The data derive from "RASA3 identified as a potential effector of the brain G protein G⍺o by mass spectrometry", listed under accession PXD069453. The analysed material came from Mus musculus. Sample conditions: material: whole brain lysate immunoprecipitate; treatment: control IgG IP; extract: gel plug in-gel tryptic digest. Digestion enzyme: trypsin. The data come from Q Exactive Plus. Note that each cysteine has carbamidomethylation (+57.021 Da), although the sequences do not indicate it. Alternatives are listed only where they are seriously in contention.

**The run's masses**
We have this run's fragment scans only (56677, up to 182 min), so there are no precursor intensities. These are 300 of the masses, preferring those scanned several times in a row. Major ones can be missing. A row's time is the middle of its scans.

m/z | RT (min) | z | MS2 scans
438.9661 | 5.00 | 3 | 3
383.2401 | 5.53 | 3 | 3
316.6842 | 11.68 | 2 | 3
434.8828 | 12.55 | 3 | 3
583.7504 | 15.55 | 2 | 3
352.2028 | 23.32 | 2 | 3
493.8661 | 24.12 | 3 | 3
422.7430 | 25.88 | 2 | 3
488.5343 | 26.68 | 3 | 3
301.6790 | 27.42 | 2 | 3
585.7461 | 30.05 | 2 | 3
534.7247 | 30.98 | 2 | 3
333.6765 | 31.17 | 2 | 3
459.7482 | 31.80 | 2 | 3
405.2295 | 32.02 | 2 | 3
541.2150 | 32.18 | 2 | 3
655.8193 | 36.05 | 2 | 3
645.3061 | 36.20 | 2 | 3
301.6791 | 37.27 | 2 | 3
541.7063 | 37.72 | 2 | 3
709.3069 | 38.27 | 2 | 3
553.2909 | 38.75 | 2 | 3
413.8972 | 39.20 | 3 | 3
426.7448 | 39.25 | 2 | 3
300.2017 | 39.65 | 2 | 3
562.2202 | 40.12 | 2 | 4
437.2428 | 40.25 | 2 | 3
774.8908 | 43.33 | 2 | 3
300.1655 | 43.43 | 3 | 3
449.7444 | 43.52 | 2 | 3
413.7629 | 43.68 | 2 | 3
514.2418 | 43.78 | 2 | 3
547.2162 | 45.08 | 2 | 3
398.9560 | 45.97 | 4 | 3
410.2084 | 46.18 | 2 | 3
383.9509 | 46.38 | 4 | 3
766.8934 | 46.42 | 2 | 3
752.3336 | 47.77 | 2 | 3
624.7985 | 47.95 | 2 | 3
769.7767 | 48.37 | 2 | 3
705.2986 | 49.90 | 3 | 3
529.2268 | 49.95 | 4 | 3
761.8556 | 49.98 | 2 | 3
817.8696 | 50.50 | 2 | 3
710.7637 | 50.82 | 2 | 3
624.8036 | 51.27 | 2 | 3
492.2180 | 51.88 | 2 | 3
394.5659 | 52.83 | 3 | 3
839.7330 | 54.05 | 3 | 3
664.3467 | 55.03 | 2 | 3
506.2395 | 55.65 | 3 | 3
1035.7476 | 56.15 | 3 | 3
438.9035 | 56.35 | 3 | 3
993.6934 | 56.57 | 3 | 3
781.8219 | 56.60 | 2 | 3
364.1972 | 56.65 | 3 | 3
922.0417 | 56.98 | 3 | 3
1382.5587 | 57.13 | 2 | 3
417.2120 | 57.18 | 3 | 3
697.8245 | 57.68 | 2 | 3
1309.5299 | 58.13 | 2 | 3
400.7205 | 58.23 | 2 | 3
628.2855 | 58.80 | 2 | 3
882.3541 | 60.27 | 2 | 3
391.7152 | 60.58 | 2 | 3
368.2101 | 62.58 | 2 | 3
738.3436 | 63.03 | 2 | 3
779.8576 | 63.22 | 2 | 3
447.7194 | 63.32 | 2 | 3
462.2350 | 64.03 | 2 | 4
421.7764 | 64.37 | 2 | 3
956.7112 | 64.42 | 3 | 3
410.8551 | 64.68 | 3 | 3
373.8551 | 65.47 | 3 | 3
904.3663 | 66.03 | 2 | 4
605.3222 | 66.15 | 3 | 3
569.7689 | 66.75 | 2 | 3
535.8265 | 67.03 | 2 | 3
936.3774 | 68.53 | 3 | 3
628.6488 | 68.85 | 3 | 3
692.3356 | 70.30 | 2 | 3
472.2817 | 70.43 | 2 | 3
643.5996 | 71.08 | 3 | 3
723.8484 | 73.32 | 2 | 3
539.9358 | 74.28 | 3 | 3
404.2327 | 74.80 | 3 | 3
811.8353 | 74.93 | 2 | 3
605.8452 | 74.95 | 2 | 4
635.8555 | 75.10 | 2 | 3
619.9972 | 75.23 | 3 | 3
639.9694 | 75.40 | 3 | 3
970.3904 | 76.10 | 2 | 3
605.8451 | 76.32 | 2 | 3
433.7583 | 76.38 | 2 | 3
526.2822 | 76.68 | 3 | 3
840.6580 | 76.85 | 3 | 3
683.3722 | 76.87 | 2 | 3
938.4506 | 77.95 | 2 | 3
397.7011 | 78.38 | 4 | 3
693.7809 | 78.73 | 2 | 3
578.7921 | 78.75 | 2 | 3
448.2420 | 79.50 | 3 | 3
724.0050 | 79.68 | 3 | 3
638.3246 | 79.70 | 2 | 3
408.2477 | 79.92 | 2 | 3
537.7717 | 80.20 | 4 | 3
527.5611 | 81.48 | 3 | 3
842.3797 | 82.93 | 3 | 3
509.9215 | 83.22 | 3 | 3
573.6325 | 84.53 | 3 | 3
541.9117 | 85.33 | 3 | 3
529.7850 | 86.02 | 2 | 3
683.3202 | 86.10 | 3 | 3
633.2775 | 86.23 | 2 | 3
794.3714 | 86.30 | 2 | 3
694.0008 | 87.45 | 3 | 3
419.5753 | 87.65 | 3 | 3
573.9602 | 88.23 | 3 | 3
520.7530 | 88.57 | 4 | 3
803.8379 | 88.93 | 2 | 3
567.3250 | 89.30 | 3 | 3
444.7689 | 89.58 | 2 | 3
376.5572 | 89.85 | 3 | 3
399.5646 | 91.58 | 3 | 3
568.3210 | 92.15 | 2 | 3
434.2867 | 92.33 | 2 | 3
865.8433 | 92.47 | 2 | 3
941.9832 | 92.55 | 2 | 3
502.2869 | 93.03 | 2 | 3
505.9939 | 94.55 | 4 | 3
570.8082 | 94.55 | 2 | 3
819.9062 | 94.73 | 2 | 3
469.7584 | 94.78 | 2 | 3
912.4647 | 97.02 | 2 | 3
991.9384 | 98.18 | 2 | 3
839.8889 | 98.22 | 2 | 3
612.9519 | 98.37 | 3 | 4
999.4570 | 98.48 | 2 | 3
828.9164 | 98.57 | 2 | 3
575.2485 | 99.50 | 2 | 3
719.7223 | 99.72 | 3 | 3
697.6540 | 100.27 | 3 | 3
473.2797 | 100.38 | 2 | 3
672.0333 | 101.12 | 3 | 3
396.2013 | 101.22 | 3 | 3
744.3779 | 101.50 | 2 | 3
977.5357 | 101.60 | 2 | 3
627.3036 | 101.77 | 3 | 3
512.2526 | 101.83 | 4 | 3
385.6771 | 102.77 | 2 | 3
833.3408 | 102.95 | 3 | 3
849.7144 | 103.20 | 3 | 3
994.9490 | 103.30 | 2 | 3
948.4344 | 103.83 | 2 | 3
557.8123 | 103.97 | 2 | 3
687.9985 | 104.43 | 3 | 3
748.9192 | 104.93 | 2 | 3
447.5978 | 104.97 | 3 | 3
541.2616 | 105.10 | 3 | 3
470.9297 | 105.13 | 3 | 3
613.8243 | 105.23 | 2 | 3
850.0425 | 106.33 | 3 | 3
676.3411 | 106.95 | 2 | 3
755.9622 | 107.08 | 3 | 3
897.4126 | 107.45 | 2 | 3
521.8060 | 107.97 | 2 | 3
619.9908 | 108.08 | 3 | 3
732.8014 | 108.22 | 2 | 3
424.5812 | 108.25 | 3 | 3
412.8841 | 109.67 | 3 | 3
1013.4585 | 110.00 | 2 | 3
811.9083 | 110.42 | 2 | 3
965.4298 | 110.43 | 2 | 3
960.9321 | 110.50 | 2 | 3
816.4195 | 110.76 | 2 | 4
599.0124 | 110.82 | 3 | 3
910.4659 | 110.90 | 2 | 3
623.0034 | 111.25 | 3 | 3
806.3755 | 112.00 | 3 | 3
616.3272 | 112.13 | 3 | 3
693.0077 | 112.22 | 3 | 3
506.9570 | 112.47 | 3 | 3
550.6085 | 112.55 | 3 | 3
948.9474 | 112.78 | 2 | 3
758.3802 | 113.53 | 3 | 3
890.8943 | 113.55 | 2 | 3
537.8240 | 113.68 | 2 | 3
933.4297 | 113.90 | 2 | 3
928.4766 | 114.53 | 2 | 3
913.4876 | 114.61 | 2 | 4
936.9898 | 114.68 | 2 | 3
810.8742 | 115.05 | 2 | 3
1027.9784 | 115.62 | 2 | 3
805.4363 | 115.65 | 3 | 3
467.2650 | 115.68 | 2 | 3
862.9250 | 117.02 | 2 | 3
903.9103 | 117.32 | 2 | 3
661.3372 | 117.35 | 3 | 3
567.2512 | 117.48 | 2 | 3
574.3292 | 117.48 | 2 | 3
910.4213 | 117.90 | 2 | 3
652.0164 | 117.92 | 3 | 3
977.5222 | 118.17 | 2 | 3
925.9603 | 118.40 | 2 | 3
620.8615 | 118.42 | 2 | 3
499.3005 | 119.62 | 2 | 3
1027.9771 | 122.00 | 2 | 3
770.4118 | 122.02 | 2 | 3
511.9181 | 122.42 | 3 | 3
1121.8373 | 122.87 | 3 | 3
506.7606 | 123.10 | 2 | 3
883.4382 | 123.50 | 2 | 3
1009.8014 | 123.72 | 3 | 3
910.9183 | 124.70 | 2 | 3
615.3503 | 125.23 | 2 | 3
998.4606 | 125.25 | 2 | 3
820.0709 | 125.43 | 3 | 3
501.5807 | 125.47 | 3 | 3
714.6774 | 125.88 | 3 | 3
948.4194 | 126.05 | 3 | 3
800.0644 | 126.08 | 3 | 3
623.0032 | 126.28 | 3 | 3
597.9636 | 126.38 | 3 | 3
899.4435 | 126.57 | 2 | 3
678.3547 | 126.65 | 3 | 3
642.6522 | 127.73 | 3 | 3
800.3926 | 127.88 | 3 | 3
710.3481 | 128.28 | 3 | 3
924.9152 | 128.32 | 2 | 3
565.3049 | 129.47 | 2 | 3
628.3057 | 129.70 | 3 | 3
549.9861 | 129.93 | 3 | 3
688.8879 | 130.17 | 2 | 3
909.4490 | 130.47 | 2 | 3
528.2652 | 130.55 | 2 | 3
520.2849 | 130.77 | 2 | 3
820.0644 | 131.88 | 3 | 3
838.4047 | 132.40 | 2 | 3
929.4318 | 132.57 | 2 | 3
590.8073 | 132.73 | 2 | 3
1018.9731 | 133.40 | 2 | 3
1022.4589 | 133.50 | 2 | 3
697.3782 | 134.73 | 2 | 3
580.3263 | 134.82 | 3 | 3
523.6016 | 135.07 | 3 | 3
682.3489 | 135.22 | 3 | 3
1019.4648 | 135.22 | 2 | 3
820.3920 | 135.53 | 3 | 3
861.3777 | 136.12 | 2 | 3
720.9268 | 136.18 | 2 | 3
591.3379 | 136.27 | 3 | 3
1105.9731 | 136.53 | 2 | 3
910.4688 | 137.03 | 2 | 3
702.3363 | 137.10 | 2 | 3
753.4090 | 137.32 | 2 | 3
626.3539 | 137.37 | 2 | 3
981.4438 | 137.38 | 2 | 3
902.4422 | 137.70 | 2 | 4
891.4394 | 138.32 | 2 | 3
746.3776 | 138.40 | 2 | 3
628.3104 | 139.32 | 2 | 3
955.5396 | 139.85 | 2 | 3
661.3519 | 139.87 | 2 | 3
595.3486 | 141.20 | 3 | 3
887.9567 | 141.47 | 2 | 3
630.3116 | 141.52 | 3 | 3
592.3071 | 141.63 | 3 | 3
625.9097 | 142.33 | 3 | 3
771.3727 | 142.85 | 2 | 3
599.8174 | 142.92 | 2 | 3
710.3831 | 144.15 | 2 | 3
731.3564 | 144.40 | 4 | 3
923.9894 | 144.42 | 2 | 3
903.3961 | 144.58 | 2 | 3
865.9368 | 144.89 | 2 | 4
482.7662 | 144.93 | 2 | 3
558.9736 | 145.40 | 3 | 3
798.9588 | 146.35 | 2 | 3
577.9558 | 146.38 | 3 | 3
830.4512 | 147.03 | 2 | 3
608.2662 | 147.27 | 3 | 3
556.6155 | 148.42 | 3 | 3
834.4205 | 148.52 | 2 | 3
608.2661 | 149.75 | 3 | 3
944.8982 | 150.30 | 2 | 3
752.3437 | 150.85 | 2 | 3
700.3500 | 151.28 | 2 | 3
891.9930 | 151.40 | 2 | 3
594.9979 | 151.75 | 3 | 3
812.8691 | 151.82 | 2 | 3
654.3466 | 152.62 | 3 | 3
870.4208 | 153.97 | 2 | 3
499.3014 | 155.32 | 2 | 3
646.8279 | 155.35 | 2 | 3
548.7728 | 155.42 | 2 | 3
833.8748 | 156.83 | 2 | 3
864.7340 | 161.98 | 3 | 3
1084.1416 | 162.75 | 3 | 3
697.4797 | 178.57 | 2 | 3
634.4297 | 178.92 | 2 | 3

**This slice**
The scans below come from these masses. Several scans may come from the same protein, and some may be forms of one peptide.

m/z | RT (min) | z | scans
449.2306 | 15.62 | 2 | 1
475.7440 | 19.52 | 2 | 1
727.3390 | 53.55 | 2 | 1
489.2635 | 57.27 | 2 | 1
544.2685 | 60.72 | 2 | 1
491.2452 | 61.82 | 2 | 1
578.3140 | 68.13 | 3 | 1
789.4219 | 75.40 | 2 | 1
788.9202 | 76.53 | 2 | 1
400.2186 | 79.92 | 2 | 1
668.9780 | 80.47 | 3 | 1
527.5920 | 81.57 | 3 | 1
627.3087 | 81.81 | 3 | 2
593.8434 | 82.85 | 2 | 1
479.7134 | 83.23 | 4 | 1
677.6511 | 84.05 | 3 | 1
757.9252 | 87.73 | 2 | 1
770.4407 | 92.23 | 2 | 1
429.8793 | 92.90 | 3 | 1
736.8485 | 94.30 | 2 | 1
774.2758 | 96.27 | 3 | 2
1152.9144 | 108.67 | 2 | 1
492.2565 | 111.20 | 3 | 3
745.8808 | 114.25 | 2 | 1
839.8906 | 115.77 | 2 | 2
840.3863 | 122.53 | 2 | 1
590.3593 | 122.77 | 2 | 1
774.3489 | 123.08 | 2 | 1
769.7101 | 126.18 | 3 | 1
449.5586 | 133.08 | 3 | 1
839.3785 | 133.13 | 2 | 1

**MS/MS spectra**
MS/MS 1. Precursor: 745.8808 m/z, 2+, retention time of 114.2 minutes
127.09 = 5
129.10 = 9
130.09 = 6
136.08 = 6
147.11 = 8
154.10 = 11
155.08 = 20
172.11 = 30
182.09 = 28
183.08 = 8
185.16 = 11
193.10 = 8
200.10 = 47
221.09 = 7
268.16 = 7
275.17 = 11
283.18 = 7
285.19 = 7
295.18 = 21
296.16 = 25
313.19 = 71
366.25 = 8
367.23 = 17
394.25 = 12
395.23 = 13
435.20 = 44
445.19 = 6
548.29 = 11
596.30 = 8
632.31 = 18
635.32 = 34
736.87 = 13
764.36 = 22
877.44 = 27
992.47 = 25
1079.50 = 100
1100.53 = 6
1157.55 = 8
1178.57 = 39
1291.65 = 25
Top hit: QALVSDLESICGAK
ID confidence: confident, 99%
Source protein: Tripartite motif-containing protein 3 (Trim3, Q9R1R2)
Marked peaks: 1079.50 y10; 313.19 b3; 200.10 b2; 435.20 y4; 1178.57 y11; 635.32 y6; 172.11 a2; 182.09 b2-H2O; 877.44 y8; 296.16 b3-NH3; 992.47 y9; 1291.65 y12; 764.36 y7; 295.18 b3-H2O; 736.87 p-H2O++; 395.23 b4-NH3; 394.25 b4-H2O; 275.17 y3; 548.29 y5; 129.10 y1-H2O; 147.11 y1; 183.08 b2-NH3; 596.30 b6-H2O; 285.19 a3; 130.09 y1-NH3; 445.19 int SDLE

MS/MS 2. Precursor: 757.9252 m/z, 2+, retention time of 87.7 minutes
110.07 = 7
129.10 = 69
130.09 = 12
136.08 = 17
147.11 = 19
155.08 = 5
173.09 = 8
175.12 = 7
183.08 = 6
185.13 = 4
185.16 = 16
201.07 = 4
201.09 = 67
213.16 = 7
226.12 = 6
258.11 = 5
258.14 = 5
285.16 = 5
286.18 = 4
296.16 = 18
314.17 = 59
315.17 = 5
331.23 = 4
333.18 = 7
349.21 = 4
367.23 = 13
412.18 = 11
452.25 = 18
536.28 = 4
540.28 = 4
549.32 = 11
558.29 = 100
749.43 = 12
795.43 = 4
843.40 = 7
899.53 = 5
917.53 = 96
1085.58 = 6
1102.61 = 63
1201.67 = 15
Top hit: Q[+0.9840]ALVGQPASLTVTTK
ID confidence: confident, 99%
Source protein: Tripartite motif-containing protein 3 (Trim3, Q9R1R2)
Marked peaks: 917.53 y9; 129.10 y1-H2O; 201.09 b2; 1102.61 y11; 314.17 b3; 147.11 y1; 452.25 b5-H2O; 296.16 b3-H2O; 185.16 int LV-CO; 1201.67 y12; 130.09 y1-NH3; 749.43 y7; 549.32 y5; 173.09 a2; 213.16 int LV; 226.12 int QP; 183.08 b2-H2O; 1085.58 y11-NH3; 285.16 int VGQ; 899.53 y9-H2O; 185.13 int AL; 349.21 y3; 286.18 a3

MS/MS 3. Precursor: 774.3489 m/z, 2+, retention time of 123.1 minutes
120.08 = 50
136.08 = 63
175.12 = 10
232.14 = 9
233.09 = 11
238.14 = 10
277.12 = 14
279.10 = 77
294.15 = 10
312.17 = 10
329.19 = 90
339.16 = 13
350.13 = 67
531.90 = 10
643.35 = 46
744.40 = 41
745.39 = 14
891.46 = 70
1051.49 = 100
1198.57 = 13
Top hit: YDAFCFTSNLPGR
ID confidence: confident, 99%
Source protein: Hyaluronan and proteoglycan link protein 4 (Hapln4, Q80WM4)
Marked peaks: 1051.49 y9; 329.19 y3; 279.10 b2; 891.46 y8; 350.13 b3; 136.08 imm(Y); 120.08 imm(F); 643.35 y6; 744.40 y7; 1198.57 y10; 312.17 y3-NH3; 175.12 y1; 232.14 y2

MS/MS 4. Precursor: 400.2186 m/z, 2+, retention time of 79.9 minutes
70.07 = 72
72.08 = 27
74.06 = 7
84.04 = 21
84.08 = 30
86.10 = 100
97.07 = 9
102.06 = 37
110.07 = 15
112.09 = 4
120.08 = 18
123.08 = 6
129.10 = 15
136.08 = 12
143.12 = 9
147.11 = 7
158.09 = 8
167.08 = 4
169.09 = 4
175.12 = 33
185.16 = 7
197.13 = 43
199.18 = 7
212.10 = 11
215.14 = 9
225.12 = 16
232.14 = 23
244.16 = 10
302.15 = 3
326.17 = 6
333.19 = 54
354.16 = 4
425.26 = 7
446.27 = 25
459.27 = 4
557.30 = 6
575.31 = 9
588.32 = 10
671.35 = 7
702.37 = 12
Top hit: [-17.0265]-QLEITGR
ID confidence: confident, 99%
Source protein: Syntaxin-1B (Stx1b, P61264) (or a close relative)
Marked peaks: 86.10 imm(L/I); 333.19 y3; 197.13 a2; 102.06 imm(E); 175.12 y1; 446.27 y4; 232.14 y2; 84.04 a1; 225.12 b2; 575.31 y5; 215.14 int IT; 158.09 y1-NH3; 74.06 imm(T); 557.30 y5-H2O; 326.17 a3; 112.09 imm(R-NH3); 354.16 b3

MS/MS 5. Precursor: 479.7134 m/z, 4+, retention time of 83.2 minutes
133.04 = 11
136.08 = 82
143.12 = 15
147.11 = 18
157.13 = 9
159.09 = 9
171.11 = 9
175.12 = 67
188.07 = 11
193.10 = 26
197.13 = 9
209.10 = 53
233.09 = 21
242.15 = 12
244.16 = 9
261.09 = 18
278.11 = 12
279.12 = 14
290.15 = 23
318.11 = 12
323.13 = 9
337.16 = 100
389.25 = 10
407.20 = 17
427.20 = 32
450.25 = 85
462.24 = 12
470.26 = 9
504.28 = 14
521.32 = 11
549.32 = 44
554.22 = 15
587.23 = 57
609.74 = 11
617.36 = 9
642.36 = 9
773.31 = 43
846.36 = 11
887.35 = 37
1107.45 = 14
Top hit: AHQLVMEGYNWCHDR
ID confidence: confident, 99%
Source protein: Serine/threonine-protein phosphatase 2A catalytic subunit alpha isoform (Ppp2ca, P63330) (or a close relative)
Marked peaks: 337.16 b3; 450.25 b4; 136.08 imm(Y); 175.12 y1; 587.23 y4; 209.10 b2; 549.32 b5; 773.31 y5; 887.35 y6; 427.20 y3; 290.15 y2; 233.09 int ME-CO; 261.09 int ME; 554.22 y8++; 1107.45 y8; 242.15 int QL; 318.11 int MEG; 278.11 int YN; 521.32 a5; 609.74 y9-H2O++; 133.04 imm(C(cam)); 159.09 imm(W)

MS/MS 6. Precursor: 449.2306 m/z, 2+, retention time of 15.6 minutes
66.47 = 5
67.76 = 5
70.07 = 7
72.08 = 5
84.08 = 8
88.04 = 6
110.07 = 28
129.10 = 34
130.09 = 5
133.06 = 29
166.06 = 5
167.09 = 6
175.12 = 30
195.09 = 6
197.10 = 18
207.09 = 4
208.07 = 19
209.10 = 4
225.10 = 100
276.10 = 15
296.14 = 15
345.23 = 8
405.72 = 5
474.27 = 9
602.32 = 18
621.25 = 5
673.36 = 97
Top hit: SHAQEAVR
ID confidence: confident, 99%
Source protein: Dedicator of cytokinesis protein 3 (Dock3, Q8CIQ7)
Marked peaks: 225.10 b2; 673.36 y6; 175.12 y1; 110.07 imm(H); 197.10 a2; 602.32 y5; 296.14 b3; 474.27 y4; 345.23 y3; 405.72 y7++; 72.08 imm(V); 207.09 b2-H2O; 209.10 int HA

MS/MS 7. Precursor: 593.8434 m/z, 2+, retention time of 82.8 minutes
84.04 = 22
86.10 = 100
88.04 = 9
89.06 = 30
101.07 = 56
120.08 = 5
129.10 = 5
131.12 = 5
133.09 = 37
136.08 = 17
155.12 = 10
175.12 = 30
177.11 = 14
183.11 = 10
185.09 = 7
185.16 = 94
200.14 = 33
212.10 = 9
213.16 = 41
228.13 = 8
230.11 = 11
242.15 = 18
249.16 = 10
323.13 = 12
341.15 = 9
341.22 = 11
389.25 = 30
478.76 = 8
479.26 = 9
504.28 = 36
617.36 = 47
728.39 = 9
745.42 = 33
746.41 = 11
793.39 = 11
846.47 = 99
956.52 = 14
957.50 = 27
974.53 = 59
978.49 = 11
Top hit: VLQTQLDTLR
ID confidence: confident, 99%
Source protein: Tripartite motif-containing protein 3 (Trim3, Q9R1R2)
Marked peaks: 86.10 imm(L/I); 846.47 y7; 185.16 a2; 974.53 y8; 101.07 imm(Q); 617.36 y5; 213.16 b2; 504.28 y4; 745.42 y6; 175.12 y1; 389.25 y3; 957.50 y8-NH3; 84.04 imm(Q-NH3); 242.15 int LQ; 956.52 y8-H2O; 341.22 b3; 230.11 int QT; 212.10 int QT-H2O; 479.26 y8-H2O++ M+1; 88.04 imm(D); 728.39 y6-NH3; 478.76 y8-H2O++

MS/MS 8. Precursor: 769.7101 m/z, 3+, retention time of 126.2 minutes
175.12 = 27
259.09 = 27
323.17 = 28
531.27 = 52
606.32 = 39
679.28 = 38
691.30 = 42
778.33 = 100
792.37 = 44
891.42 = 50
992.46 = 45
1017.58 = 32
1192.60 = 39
Top hit: CLQNYIPPQSLTLSCPVCR selected as M+1
ID confidence: confident, 99%
Source protein: Tripartite motif-containing protein 3 (Trim3, Q9R1R2)
Marked peaks: 778.33 y6; 531.27 y4; 891.42 y7; 992.46 y8; 792.37 b6; 691.30 y5; 1192.60 y10; 679.28 b5; 323.17 int PPQ; 175.12 y1

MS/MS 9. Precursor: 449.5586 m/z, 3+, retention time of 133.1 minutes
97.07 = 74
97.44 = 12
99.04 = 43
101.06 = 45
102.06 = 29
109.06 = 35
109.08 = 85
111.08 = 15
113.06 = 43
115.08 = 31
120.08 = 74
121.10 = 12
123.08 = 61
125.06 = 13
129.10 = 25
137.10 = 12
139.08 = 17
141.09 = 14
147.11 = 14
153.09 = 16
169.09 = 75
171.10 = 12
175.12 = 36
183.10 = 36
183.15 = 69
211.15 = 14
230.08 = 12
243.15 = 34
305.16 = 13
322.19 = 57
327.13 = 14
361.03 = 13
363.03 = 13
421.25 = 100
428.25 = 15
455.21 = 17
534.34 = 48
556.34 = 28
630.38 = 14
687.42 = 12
Top hit: DNPIEDELVFR
ID confidence: confident, 99%
Source protein: Tripartite motif-containing protein 3 (Trim3, Q9R1R2)
Marked peaks: 421.25 y3; 120.08 imm(F); 322.19 y2; 534.34 y4; 175.12 y1; 102.06 imm(E); 455.21 int PIED; 327.13 b3; 305.16 y2-NH3; 230.08 b2

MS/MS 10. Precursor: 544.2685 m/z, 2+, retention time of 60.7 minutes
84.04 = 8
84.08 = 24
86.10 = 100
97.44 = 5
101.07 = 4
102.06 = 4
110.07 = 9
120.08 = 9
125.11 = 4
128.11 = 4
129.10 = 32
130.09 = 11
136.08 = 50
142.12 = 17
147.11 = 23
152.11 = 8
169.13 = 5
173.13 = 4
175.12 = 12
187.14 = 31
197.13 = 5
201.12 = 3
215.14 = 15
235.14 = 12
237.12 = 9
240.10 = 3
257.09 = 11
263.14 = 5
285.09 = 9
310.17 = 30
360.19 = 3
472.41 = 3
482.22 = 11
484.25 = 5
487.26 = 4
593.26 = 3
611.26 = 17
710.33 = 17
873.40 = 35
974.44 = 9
Top hit: LTYVEGDYK
ID confidence: confident, 99%
Source protein: Tetratricopeptide repeat protein 7B (Ttc7b, E9Q6P5)
Marked peaks: 86.10 imm(L/I); 136.08 imm(Y); 873.40 y7; 129.10 y1-H2O; 187.14 a2; 310.17 y2; 84.08 imm(K-NH3); 147.11 y1; 710.33 y6; 611.26 y5; 215.14 b2; 235.14 int YV-CO; 482.22 y4; 130.09 y1-NH3; 974.44 y8; 84.04 imm(E-H2O); 197.13 b2-H2O; 263.14 int YV; 102.06 imm(E); 360.19 b3-H2O; 593.26 y5-H2O

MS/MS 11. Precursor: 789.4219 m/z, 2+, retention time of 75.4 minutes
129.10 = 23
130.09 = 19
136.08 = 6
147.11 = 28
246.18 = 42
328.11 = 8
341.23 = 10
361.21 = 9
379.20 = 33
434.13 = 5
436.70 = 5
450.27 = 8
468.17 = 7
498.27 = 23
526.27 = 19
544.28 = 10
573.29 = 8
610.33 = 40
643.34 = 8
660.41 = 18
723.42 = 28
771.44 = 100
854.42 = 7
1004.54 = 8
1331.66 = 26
Top hit: ALRPGDLPPSPDDVK selected as M+1
ID confidence: confident, 99%
Source protein: Tripartite motif-containing protein 3 (Trim3, Q9R1R2)
Marked peaks: 246.18 y2; 610.33 b6; 379.20 int PPSP; 147.11 y1; 723.42 b7; 1331.66 b13; 129.10 y1-H2O; 130.09 y1-NH3; 341.23 b3; 361.21 y3; 573.29 y5; 328.11 int PDD; 854.42 y8

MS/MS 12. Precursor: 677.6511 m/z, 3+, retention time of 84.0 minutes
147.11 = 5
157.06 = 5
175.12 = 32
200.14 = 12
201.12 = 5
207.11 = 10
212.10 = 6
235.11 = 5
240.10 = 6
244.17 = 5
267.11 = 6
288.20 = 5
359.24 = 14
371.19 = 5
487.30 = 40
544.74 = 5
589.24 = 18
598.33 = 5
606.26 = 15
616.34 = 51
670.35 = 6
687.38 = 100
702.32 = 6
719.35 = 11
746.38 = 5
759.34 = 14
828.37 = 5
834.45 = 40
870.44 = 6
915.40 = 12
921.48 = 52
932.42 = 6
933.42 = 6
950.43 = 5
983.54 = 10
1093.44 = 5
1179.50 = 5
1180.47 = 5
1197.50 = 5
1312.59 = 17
Top hit: [+26.0157]-QGQEHIGSSCSFAEQALR
ID confidence: probable, 85%
Source protein: Tripartite motif-containing protein 3 (Trim3, Q9R1R2)
Marked peaks: 687.38 y6; 921.48 y8; 616.34 y5; 487.30 y4; 834.45 y7; 175.12 y1; 589.24 b5-NH3; 1312.59 y12; 606.26 b5; 359.24 y3; 759.34 b7-NH3; 719.35 b6; 207.11 int SF-CO; 212.10 b2; 933.42 b9-H2O M+1; 932.42 b9-H2O; 670.35 y6-NH3; 702.32 b6-NH3; 288.20 y2; 1197.50 b11; 235.11 int SF; 1093.44 b10-NH3; 1180.47 b11-NH3; 598.33 y5-H2O; 950.43 b9

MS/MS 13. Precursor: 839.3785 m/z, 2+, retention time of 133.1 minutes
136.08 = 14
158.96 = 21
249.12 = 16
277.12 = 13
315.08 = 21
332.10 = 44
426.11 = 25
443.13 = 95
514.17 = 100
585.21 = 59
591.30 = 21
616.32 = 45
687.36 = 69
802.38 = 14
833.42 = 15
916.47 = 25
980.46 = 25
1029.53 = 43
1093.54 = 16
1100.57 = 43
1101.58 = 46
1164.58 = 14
Top hit: CGNQ[-17.0265]AAIM[+15.9949]ELDDTLK
ID confidence: possible, 55%
Alternatives: CGN[-17.0265]QAAIM[+15.9949]ELDDTLK (unlikely, 20%)
Localization is not certain.
Source protein: Serine/threonine-protein phosphatase 2A catalytic subunit alpha isoform (Ppp2ca, P63330) (or a close relative), if the peptide is right
Marked peaks (best match): 514.17 b5; 443.13 b4; 687.36 y6-NH3; 585.21 b6; 332.10 b3; 980.46 y8; 426.11 b4-NH3; 916.47 y8-CH4SO; 315.08 b3-NH3; 591.30 y5; 1093.54 y9; 833.42 y7; 1164.58 y10

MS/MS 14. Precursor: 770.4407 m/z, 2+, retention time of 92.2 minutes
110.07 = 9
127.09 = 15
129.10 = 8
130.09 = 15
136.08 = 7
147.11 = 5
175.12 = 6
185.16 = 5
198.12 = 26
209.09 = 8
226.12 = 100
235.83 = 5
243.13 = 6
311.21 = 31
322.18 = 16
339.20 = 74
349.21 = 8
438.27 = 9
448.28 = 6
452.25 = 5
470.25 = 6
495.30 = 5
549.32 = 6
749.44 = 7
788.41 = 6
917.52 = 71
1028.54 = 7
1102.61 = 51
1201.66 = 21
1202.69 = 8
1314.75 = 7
Compared with scan 2, this peptide measures about 25.03 Da heavier. Recurring here: that scan's y1, y3, y5, y7, y9, y11 and y12. Moved by the same mass: that scan's b2 to 226.12, b3 to 339.20.
Top hit: [+26.0157]-QALVGQPASLTVTTK
ID confidence: likely, 80%
Source protein: Tripartite motif-containing protein 3 (Trim3, Q9R1R2), if the peptide is right
Marked peaks: 226.12 b2; 339.20 b3; 917.52 y9; 1102.61 y11; 311.21 a3; 198.12 a2; 1201.66 y12; 322.18 b3-NH3; 127.09 a1; 130.09 y1-NH3; 438.27 b4; 129.10 y1-H2O; 349.21 y3; 209.09 b2-NH3; 1314.75 y13; 749.44 y7; 549.32 y5; 448.28 y4; 147.11 y1

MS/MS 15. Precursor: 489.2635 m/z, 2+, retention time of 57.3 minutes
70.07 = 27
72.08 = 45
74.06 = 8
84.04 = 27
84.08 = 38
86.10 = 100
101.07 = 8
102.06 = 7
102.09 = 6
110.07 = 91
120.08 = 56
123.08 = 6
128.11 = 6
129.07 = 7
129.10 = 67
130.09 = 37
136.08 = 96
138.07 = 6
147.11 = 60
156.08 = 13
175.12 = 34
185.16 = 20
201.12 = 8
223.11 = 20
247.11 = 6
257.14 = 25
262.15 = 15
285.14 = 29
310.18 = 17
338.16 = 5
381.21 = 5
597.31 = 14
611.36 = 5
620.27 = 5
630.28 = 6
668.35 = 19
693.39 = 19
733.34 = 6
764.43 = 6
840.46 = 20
Top hit: HFAGALAYK
ID confidence: confident, 99%
Source protein: Dedicator of cytokinesis protein 3 (Dock3, Q8CIQ7)
Marked peaks: 86.10 imm(L/I); 136.08 imm(Y); 110.07 imm(H); 129.10 y1-H2O; 147.11 y1; 120.08 imm(F); 84.08 imm(K-NH3); 130.09 y1-NH3; 285.14 b2; 257.14 a2; 840.46 y8; 668.35 b7; 693.39 y7; 310.18 y2; 597.31 b6; 101.07 int AG-CO; 129.07 int AG; 338.16 b3-H2O; 381.21 y3

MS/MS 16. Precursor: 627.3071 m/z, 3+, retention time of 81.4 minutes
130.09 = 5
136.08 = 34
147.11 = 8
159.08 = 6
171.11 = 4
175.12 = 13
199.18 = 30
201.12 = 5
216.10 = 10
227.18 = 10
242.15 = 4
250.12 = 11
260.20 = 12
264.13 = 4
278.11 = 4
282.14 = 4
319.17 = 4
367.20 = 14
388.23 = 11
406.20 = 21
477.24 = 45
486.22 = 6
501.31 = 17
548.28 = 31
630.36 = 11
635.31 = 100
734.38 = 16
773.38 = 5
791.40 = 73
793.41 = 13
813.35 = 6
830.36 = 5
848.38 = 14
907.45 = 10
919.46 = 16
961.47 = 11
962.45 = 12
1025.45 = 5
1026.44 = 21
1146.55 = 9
Top hit: [+42.0106]-EKGEFTNLQGVSAASSGR
ID confidence: probable, 85%
Source protein: Tripartite motif-containing protein 3 (Trim3, Q9R1R2)
Marked peaks: 635.31 y7; 791.40 y9; 477.24 y5; 548.28 y6; 406.20 y4; 919.46 y10; 734.38 y8; 848.38 b7; 175.12 y1; 961.47 b8; 216.10 int TN; 486.22 b4; 159.08 int SA; 319.17 y3; 242.15 int LQ; 282.14 b2-H2O

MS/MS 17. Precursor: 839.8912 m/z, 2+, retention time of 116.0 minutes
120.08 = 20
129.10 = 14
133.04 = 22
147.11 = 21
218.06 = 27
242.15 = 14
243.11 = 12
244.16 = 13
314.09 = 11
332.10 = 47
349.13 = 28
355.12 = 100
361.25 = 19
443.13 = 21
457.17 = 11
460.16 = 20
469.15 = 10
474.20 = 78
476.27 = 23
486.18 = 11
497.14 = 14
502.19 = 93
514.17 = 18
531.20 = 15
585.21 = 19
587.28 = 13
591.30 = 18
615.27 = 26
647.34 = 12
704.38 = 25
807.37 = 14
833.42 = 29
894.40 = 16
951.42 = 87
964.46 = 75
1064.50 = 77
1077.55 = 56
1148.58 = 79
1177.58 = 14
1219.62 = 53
Top hit: CGNQAAIMELDDTLK
ID confidence: confident, 99%
Source protein: Serine/threonine-protein phosphatase 2A catalytic subunit alpha isoform (Ppp2ca, P63330) (or a close relative)
Marked peaks: 1148.58 y10; 964.46 y8; 1077.55 y9; 1219.62 y11; 332.10 b3; 833.42 y7; 218.06 b2; 704.38 y6; 476.27 y4; 133.04 a1; 147.11 y1; 443.13 b4-NH3; 460.16 b4; 585.21 b6-NH3; 361.25 y3; 514.17 b5-NH3; 591.30 y5; 531.20 b5; 129.10 y1-H2O; 243.11 int NQ; 314.09 b3-H2O

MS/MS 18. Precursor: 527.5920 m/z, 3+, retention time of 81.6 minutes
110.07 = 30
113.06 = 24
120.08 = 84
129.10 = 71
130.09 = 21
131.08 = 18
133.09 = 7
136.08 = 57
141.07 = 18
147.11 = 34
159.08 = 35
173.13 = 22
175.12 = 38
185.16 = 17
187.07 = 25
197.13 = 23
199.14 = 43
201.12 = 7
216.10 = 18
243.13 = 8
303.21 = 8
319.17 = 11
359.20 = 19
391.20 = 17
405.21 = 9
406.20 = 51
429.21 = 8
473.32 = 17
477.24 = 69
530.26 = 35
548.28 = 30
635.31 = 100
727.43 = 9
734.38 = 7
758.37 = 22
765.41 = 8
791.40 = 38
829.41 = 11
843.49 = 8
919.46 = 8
Against scan 16, this peptide measures about 299.15 Da lighter. The peaks in common include that scan's y3, y4, y5, y6, y7, y8, y9 and y10. Shifted by that mass: that scan's b4 to 187.07 (b2 here).
Top hit: GEFTNLQGVSAASSGR
ID confidence: confident, 99%
Source protein: Tripartite motif-containing protein 3 (Trim3, Q9R1R2)
Marked peaks: 635.31 y7; 120.08 imm(F); 477.24 y5; 406.20 y4; 791.40 y9; 175.12 y1; 159.08 a2; 548.28 y6; 187.07 b2; 216.10 int TN; 319.17 y3; 919.46 y10; 734.38 y8

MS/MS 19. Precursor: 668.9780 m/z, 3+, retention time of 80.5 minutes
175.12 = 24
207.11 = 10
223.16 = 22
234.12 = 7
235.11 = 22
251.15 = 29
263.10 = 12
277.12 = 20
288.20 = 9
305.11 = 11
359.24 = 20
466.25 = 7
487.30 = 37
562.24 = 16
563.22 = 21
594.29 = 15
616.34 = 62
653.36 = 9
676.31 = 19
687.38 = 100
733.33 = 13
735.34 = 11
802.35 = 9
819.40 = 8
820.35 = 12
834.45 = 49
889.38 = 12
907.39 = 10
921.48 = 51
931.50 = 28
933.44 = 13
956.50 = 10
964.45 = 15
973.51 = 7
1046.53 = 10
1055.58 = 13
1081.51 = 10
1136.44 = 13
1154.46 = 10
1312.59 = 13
Against scan 12, the neutral mass is about 26.02 Da lighter. Shared peaks include scan 12's y2, y3, y4, y5, y6, y7, y8 and y12.
Top hit: QGQEHIGSSCSFAEQALR
ID confidence: confident, 99%
Source protein: Tripartite motif-containing protein 3 (Trim3, Q9R1R2)
Marked peaks: 687.38 y6; 616.34 y5; 921.48 y8; 834.45 y7; 487.30 y4; 251.15 int HI; 175.12 y1; 235.11 int SF; 223.16 int HI-CO; 563.22 b5-NH3; 359.24 y3; 676.31 b6-NH3; 562.24 b5-H2O; 733.33 b7-NH3; 1312.59 y12; 820.35 b8-NH3; 1154.46 b11-NH3; 1081.51 y9; 207.11 int SF-CO; 907.39 b9-NH3; 288.20 y2

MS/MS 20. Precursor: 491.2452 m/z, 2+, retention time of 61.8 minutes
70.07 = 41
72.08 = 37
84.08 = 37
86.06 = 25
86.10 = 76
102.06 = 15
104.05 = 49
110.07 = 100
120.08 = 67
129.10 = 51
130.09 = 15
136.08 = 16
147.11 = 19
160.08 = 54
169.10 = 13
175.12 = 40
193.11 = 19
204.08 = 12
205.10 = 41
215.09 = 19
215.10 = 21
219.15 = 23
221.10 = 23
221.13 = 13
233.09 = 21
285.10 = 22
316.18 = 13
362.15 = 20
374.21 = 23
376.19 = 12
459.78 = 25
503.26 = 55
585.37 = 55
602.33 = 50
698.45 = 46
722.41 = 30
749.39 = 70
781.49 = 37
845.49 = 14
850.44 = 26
Top hit: MTFVEAQR
ID confidence: confident, 99%
Source protein: Hyaluronan and proteoglycan link protein 4 (Hapln4, Q80WM4)
Marked peaks: 749.39 y6; 120.08 imm(F); 503.26 y4; 602.33 y5; 104.05 imm(M); 205.10 a2; 175.12 y1; 72.08 imm(V); 850.44 y7; 374.21 y3; 233.09 b2; 362.15 b3-H2O; 215.09 b2-H2O; 102.06 imm(E); 376.19 int FVE

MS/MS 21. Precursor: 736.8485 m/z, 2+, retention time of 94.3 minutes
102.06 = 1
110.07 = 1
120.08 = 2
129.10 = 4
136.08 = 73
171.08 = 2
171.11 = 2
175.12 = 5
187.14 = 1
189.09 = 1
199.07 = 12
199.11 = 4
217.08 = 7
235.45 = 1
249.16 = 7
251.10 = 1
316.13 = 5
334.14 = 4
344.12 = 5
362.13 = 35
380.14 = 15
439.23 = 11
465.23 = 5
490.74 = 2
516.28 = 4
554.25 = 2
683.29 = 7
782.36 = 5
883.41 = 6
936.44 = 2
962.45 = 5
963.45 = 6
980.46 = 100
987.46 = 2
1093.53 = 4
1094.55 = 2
Top hit: ESYIPTVEDTYR
ID confidence: confident, 99%
Source protein: GTP-binding protein Di-Ras2 (Diras2, Q5PR73)
Marked peaks: 980.46 y8; 136.08 imm(Y); 362.13 b3-H2O; 380.14 b3; 199.07 b2-H2O; 439.23 y3; 683.29 y5; 217.08 b2; 963.45 y8-NH3; 883.41 y7; 782.36 y6; 175.12 y1; 962.45 y8-H2O; 199.11 int PT; 490.74 y8++; 171.11 int PT-CO; 554.25 y4; 251.10 int SY; 189.09 a2; 102.06 a1

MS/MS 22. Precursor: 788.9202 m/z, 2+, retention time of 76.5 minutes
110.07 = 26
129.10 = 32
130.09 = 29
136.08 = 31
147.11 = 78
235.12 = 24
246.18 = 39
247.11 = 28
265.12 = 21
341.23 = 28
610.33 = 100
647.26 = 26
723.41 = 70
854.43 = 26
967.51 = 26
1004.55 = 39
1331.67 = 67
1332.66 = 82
Top hit: ALRPGDLPPSPDDVK
ID confidence: probable, 90%
Source protein: Tripartite motif-containing protein 3 (Trim3, Q9R1R2)
Marked peaks: 610.33 b6; 147.11 y1; 723.41 b7; 1331.67 b13; 246.18 y2; 1004.55 b10; 129.10 y1-H2O; 130.09 y1-NH3; 341.23 b3; 854.43 y8; 967.51 y9

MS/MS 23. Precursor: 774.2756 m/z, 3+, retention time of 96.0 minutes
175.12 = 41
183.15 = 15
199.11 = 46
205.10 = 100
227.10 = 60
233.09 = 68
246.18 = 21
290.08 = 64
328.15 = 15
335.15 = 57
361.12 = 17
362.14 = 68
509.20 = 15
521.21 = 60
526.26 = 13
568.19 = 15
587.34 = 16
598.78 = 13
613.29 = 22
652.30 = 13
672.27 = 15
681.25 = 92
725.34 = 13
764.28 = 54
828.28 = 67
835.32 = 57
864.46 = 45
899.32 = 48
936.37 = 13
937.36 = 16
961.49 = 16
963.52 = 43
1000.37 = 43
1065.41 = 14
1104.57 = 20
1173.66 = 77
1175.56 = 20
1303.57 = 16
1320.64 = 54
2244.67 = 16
Top hit: TMEFYCEACETAM[+15.9949]CGECR
ID confidence: confident, 99%
Source protein: Tripartite motif-containing protein 3 (Trim3, Q9R1R2)
Marked peaks: 205.10 a2; 681.25 y5; 233.09 b2; 362.14 b3; 828.28 y6; 290.08 int CE; 521.21 y4; 835.32 y7-CH4SO; 335.15 y2; 764.28 y6-CH4SO; 899.32 y7; 1000.37 y8; 175.12 y1; 361.12 int CEA; 509.20 b4; 672.27 b5; 1065.41 y9-CH4SO; 936.37 y8-CH4SO

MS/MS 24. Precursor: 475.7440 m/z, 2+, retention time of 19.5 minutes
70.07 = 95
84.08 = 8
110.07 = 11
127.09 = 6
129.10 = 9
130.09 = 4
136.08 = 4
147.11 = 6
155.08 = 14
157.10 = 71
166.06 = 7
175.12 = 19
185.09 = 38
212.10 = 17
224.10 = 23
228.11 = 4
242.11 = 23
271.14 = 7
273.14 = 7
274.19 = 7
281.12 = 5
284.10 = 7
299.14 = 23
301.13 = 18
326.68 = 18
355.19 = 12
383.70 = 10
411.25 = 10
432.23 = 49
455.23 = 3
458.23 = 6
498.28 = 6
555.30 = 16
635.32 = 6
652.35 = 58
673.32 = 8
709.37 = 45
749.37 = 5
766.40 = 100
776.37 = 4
Top hit: SPGGPGSHVR
ID confidence: confident, 99%
Source protein: Tripartite motif-containing protein 3 (Trim3, Q9R1R2)
Marked peaks: 766.40 y8; 70.07 imm(P); 157.10 a2; 652.35 y6; 432.23 y9++; 709.37 y7; 185.09 b2; 299.14 b4; 224.10 b3-H2O; 242.11 b3; 175.12 y1; 326.68 y6++; 212.10 int PGG; 555.30 y5; 155.08 int PG; 355.19 y7++; 110.07 imm(H); 383.70 y8++; 411.25 y3; 274.19 y2; 271.14 a4; 498.28 y4; 635.32 y6-NH3; 127.09 int PG-CO; 281.12 b4-H2O; 749.37 y8-NH3; 776.37 b9

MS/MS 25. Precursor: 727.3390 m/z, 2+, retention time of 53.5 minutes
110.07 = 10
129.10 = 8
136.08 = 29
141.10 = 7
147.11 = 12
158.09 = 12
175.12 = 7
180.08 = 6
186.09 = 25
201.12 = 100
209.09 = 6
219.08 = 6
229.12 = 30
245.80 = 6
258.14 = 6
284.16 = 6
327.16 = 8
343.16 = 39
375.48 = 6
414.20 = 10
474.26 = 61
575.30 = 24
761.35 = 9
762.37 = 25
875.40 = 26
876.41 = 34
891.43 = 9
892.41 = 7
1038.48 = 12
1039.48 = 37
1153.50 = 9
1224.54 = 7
Top hit: no peptide assigned
Some peaks fit a peptide that may have been co-isolated: DINAYNGETPTEK (2+), giving 147.11 y1; 229.12 b2; 343.16 b3; 414.20 b4; 474.26 y4; 575.30 y5; 1038.48 y9

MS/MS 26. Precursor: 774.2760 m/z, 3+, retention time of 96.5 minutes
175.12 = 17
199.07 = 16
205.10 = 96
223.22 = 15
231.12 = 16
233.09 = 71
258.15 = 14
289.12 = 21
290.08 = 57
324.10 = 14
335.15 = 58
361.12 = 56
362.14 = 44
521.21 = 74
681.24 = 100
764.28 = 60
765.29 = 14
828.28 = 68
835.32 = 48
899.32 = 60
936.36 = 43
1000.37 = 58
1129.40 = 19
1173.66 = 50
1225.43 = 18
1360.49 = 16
Same precursor as scan 23. Recurring here: scan 23's b3, y1, y2, y4, y5, y6, y7 and y8.
Top hit: TMEFYCEACETAM[+15.9949]CGECR
ID confidence: confident, 99%
Source protein: Tripartite motif-containing protein 3 (Trim3, Q9R1R2)
Marked peaks: 681.24 y5; 205.10 a2; 521.21 y4; 233.09 b2; 828.28 y6; 764.28 y6-CH4SO; 899.32 y7; 1000.37 y8; 335.15 y2; 290.08 int CE; 361.12 int CEA; 835.32 y7-CH4SO; 362.14 b3; 936.36 y8-CH4SO; 1129.40 y9; 1225.43 y10-CH4SO; 175.12 y1; 1360.49 y11; 324.10 int YC

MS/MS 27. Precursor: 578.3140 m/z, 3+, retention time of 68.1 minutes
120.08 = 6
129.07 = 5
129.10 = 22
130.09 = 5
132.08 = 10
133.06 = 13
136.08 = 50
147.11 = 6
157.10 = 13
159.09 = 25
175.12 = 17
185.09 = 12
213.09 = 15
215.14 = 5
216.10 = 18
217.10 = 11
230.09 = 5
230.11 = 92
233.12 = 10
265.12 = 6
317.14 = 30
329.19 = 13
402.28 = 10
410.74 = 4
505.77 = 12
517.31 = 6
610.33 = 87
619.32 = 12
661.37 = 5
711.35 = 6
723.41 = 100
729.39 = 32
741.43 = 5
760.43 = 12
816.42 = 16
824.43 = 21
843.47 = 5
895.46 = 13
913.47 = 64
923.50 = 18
Relative to scan 22, this peptide measures about 156.09 Da heavier. Recurring here: that scan's b6 and b7. Moved by the same mass: scan 22's y2 to 402.28 (y3 here).
Top hit: ALRPGDLPPSPDDVKR
ID confidence: confident, 99%
Source protein: Tripartite motif-containing protein 3 (Trim3, Q9R1R2)
Marked peaks: 723.41 b7; 610.33 b6; 913.47 y8; 729.39 y6; 175.12 y1; 816.42 y7; 213.09 int PD; 895.46 y8-H2O; 157.10 int PS-CO; 185.09 int PS; 505.77 y9++; 402.28 y3; 517.31 y4; 410.74 b8++

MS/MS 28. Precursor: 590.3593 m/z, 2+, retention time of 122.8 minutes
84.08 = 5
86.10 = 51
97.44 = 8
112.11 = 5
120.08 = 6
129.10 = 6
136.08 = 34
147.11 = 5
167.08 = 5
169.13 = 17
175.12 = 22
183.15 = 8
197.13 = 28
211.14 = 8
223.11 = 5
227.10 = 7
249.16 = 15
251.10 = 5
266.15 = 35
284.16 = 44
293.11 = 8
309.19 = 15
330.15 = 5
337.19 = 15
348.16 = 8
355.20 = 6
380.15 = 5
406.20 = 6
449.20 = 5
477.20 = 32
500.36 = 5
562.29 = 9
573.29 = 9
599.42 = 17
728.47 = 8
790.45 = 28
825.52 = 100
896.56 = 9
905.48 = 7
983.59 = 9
Top hit: [+26.0157]-LGSAPEVLLVR
ID confidence: probable, 90%
Source protein: Tripartite motif-containing protein 3 (Trim3, Q9R1R2)
Marked peaks: 825.52 y7; 86.10 imm(L/I); 284.16 b3; 266.15 b3-H2O; 197.13 b2; 175.12 y1; 599.42 y5; 169.13 a2; 337.19 b4-H2O; 983.59 y9; 896.56 y8; 728.47 y6; 227.10 int PE; 355.20 b4; 500.36 y4; 112.11 a1

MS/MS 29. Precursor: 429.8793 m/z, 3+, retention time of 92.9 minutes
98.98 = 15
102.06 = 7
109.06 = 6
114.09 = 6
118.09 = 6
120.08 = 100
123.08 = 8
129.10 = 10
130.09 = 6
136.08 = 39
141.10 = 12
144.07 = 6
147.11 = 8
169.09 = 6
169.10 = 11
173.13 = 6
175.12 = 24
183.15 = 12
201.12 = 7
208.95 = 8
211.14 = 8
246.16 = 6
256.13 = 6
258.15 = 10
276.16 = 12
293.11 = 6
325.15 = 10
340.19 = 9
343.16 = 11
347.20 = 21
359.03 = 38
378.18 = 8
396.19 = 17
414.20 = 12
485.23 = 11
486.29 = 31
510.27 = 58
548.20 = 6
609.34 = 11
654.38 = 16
Top hit: N[+0.9840]GTYELVYTAR
ID confidence: probable, 90%
Source protein: Tripartite motif-containing protein 3 (Trim3, Q9R1R2)
Marked peaks: 510.27 y4; 136.08 imm(Y); 175.12 y1; 347.20 y3; 609.34 y5; 102.06 imm(E); 246.16 y2; 548.20 b5-H2O

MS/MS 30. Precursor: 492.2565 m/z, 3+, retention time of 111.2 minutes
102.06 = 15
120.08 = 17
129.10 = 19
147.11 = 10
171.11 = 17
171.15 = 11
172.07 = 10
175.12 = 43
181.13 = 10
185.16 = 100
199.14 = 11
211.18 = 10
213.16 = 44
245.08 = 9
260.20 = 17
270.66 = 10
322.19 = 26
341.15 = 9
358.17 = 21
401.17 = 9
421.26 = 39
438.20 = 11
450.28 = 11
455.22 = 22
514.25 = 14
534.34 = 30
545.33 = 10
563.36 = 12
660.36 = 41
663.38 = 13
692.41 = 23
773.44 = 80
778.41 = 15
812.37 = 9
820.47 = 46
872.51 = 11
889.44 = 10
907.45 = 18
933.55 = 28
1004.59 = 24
Relative to scan 9, the neutral mass is about 128.09 Da heavier. The peaks in common include scan 9's y1, y2, y3 and y4. Moved by the same mass: that scan's b2 to 358.17 (b3 here), b3 to 455.22 (b4 here).
Top hit: KDNPIEDELVFR
ID confidence: confident, 99%
Source protein: Tripartite motif-containing protein 3 (Trim3, Q9R1R2)
Marked peaks: 175.12 y1; 421.26 y3; 534.34 y4; 322.19 y2; 455.22 b4; 358.17 b3; 907.45 y7; 120.08 imm(F); 778.41 y6; 102.06 imm(E); 663.38 y5; 438.20 b4-NH3; 889.44 y7-H2O; 341.15 b3-NH3; 812.37 b7

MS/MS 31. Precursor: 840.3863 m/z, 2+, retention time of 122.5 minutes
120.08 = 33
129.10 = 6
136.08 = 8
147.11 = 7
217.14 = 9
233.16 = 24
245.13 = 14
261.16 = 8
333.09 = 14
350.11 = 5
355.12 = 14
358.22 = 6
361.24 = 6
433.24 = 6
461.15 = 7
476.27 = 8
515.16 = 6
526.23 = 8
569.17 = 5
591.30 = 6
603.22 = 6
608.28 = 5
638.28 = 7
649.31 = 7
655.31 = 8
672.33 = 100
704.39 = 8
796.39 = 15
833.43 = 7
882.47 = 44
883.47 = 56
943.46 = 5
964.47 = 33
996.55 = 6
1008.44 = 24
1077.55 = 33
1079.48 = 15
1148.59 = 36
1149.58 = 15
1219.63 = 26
Relative to scan 17, the neutral mass is about 0.99 Da heavier. Shared peaks include scan 17's y4, y5, y6, y7, y8, y9, y10 and y11. Shifted by that mass: that scan's b3 to 333.09, b4 to 461.15.
Top hit: CGN[+0.9840]QAAIMELDDTLK
ID confidence: confident, 98%
Source protein: Serine/threonine-protein phosphatase 2A catalytic subunit alpha isoform (Ppp2ca, P63330) (or a close relative)
Marked peaks: 1148.59 y10; 964.47 y8; 1077.55 y9; 1219.63 y11; 333.09 b3; 476.27 y4; 704.39 y6; 147.11 y1; 833.43 y7; 461.15 b4; 515.16 b5-NH3; 361.24 y3; 591.30 y5; 603.22 b6; 129.10 y1-H2O

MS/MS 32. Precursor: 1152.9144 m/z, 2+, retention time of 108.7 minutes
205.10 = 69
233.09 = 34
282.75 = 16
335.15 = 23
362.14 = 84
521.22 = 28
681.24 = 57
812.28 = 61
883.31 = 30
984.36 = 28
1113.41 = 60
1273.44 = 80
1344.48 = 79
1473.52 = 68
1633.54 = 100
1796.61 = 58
Compared with scan 23, this peptide measures about 15.99 Da lighter. Shared peaks include scan 23's b2, b3, y2, y4 and y5. Moved by the same mass: that scan's y6 to 812.28, y7 to 883.31, y8 to 984.36.
Top hit: TMEFYCEACETAMCGECR
ID confidence: confident, 99%
Source protein: Tripartite motif-containing protein 3 (Trim3, Q9R1R2)
Marked peaks: 1633.54 y13; 362.14 b3; 1273.44 y10; 1344.48 y11; 205.10 a2; 1473.52 y12; 812.28 y6; 1113.41 y9; 1796.61 y14; 681.24 y5; 233.09 b2; 883.31 y7; 521.22 y4; 984.36 y8; 335.15 y2

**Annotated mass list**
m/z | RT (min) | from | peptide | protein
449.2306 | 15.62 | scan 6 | SHAQEAVR | Dock3
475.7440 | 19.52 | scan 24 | SPGGPGSHVR | Trim3
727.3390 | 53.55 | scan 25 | unknown | -
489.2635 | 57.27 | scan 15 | HFAGALAYK | Dock3
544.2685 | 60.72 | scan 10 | LTYVEGDYK | Ttc7b
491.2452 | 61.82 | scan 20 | MTFVEAQR | Hapln4
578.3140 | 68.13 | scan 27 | ALRPGDLPPSPDDVKR | Trim3
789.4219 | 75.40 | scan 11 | ALRPGDLPPSPDDVK selected as M+1 | Trim3
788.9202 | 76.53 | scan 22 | ALRPGDLPPSPDDVK | Trim3
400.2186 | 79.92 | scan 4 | [-17.0265]-QLEITGR | Stx1b (or a close relative)
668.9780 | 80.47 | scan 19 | QGQEHIGSSCSFAEQALR | Trim3
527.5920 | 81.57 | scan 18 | GEFTNLQGVSAASSGR | Trim3
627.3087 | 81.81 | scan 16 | [+42.0106]-EKGEFTNLQGVSAASSGR | Trim3
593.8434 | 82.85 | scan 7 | VLQTQLDTLR | Trim3
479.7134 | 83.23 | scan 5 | AHQLVMEGYNWCHDR | Ppp2ca (or a close relative)
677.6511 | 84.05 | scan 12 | [+26.0157]-QGQEHIGSSCSFAEQALR | Trim3
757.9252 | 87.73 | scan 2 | Q[+0.9840]ALVGQPASLTVTTK | Trim3
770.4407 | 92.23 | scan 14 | [+26.0157]-QALVGQPASLTVTTK (uncertain) | Trim3, if the peptide is right
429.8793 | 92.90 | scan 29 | N[+0.9840]GTYELVYTAR | Trim3
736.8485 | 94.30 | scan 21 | ESYIPTVEDTYR | Diras2
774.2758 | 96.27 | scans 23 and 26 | TMEFYCEACETAM[+15.9949]CGECR | Trim3
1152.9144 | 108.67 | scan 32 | TMEFYCEACETAMCGECR | Trim3
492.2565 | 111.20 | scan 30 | KDNPIEDELVFR | Trim3
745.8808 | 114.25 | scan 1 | QALVSDLESICGAK | Trim3
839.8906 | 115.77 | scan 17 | CGNQAAIMELDDTLK | Ppp2ca (or a close relative)
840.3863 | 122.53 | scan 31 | CGN[+0.9840]QAAIMELDDTLK | Ppp2ca (or a close relative)
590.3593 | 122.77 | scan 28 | [+26.0157]-LGSAPEVLLVR | Trim3
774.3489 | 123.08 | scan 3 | YDAFCFTSNLPGR | Hapln4
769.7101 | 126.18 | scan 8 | CLQNYIPPQSLTLSCPVCR selected as M+1 | Trim3
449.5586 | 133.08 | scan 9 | DNPIEDELVFR | Trim3
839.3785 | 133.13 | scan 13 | CGNQ[-17.0265]AAIM[+15.9949]ELDDTLK (uncertain) | Ppp2ca (or a close relative), if the peptide is right

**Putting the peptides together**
- Scans 1, 2, 7, 8, 9, 11, 12, 16, 18, 19, 22, 23, 24, 26, 27, 28, 29, 30 and 32: 15 peptides of Tripartite motif-containing protein 3 (Trim3, Q9R1R2). These scans cover residues 45-63, 122-139, 217-230, 233-271, 334-348, 383-393, 418-433, 437-446, 464-475 and 482-499 of its 744 residues. Scan 14 may belong here too.
- Scans 3 and 20: 2 peptides of Hyaluronan and proteoglycan link protein 4 (Hapln4, Q80WM4). These scans cover residues 177-184 and 260-272 of its 400 residues.
- Scans 5, 17 and 31: 2 peptides of Serine/threonine-protein phosphatase 2A catalytic subunit alpha isoform (Ppp2ca, P63330). These scans cover residues 240-254 and 269-283 of its 309 residues. Each could also come from a close relative. Scan 13 may belong here too.
- Scans 6 and 15: 2 peptides of Dedicator of cytokinesis protein 3 (Dock3, Q8CIQ7). These scans cover residues 692-700 and 921-928 of its 2027 residues.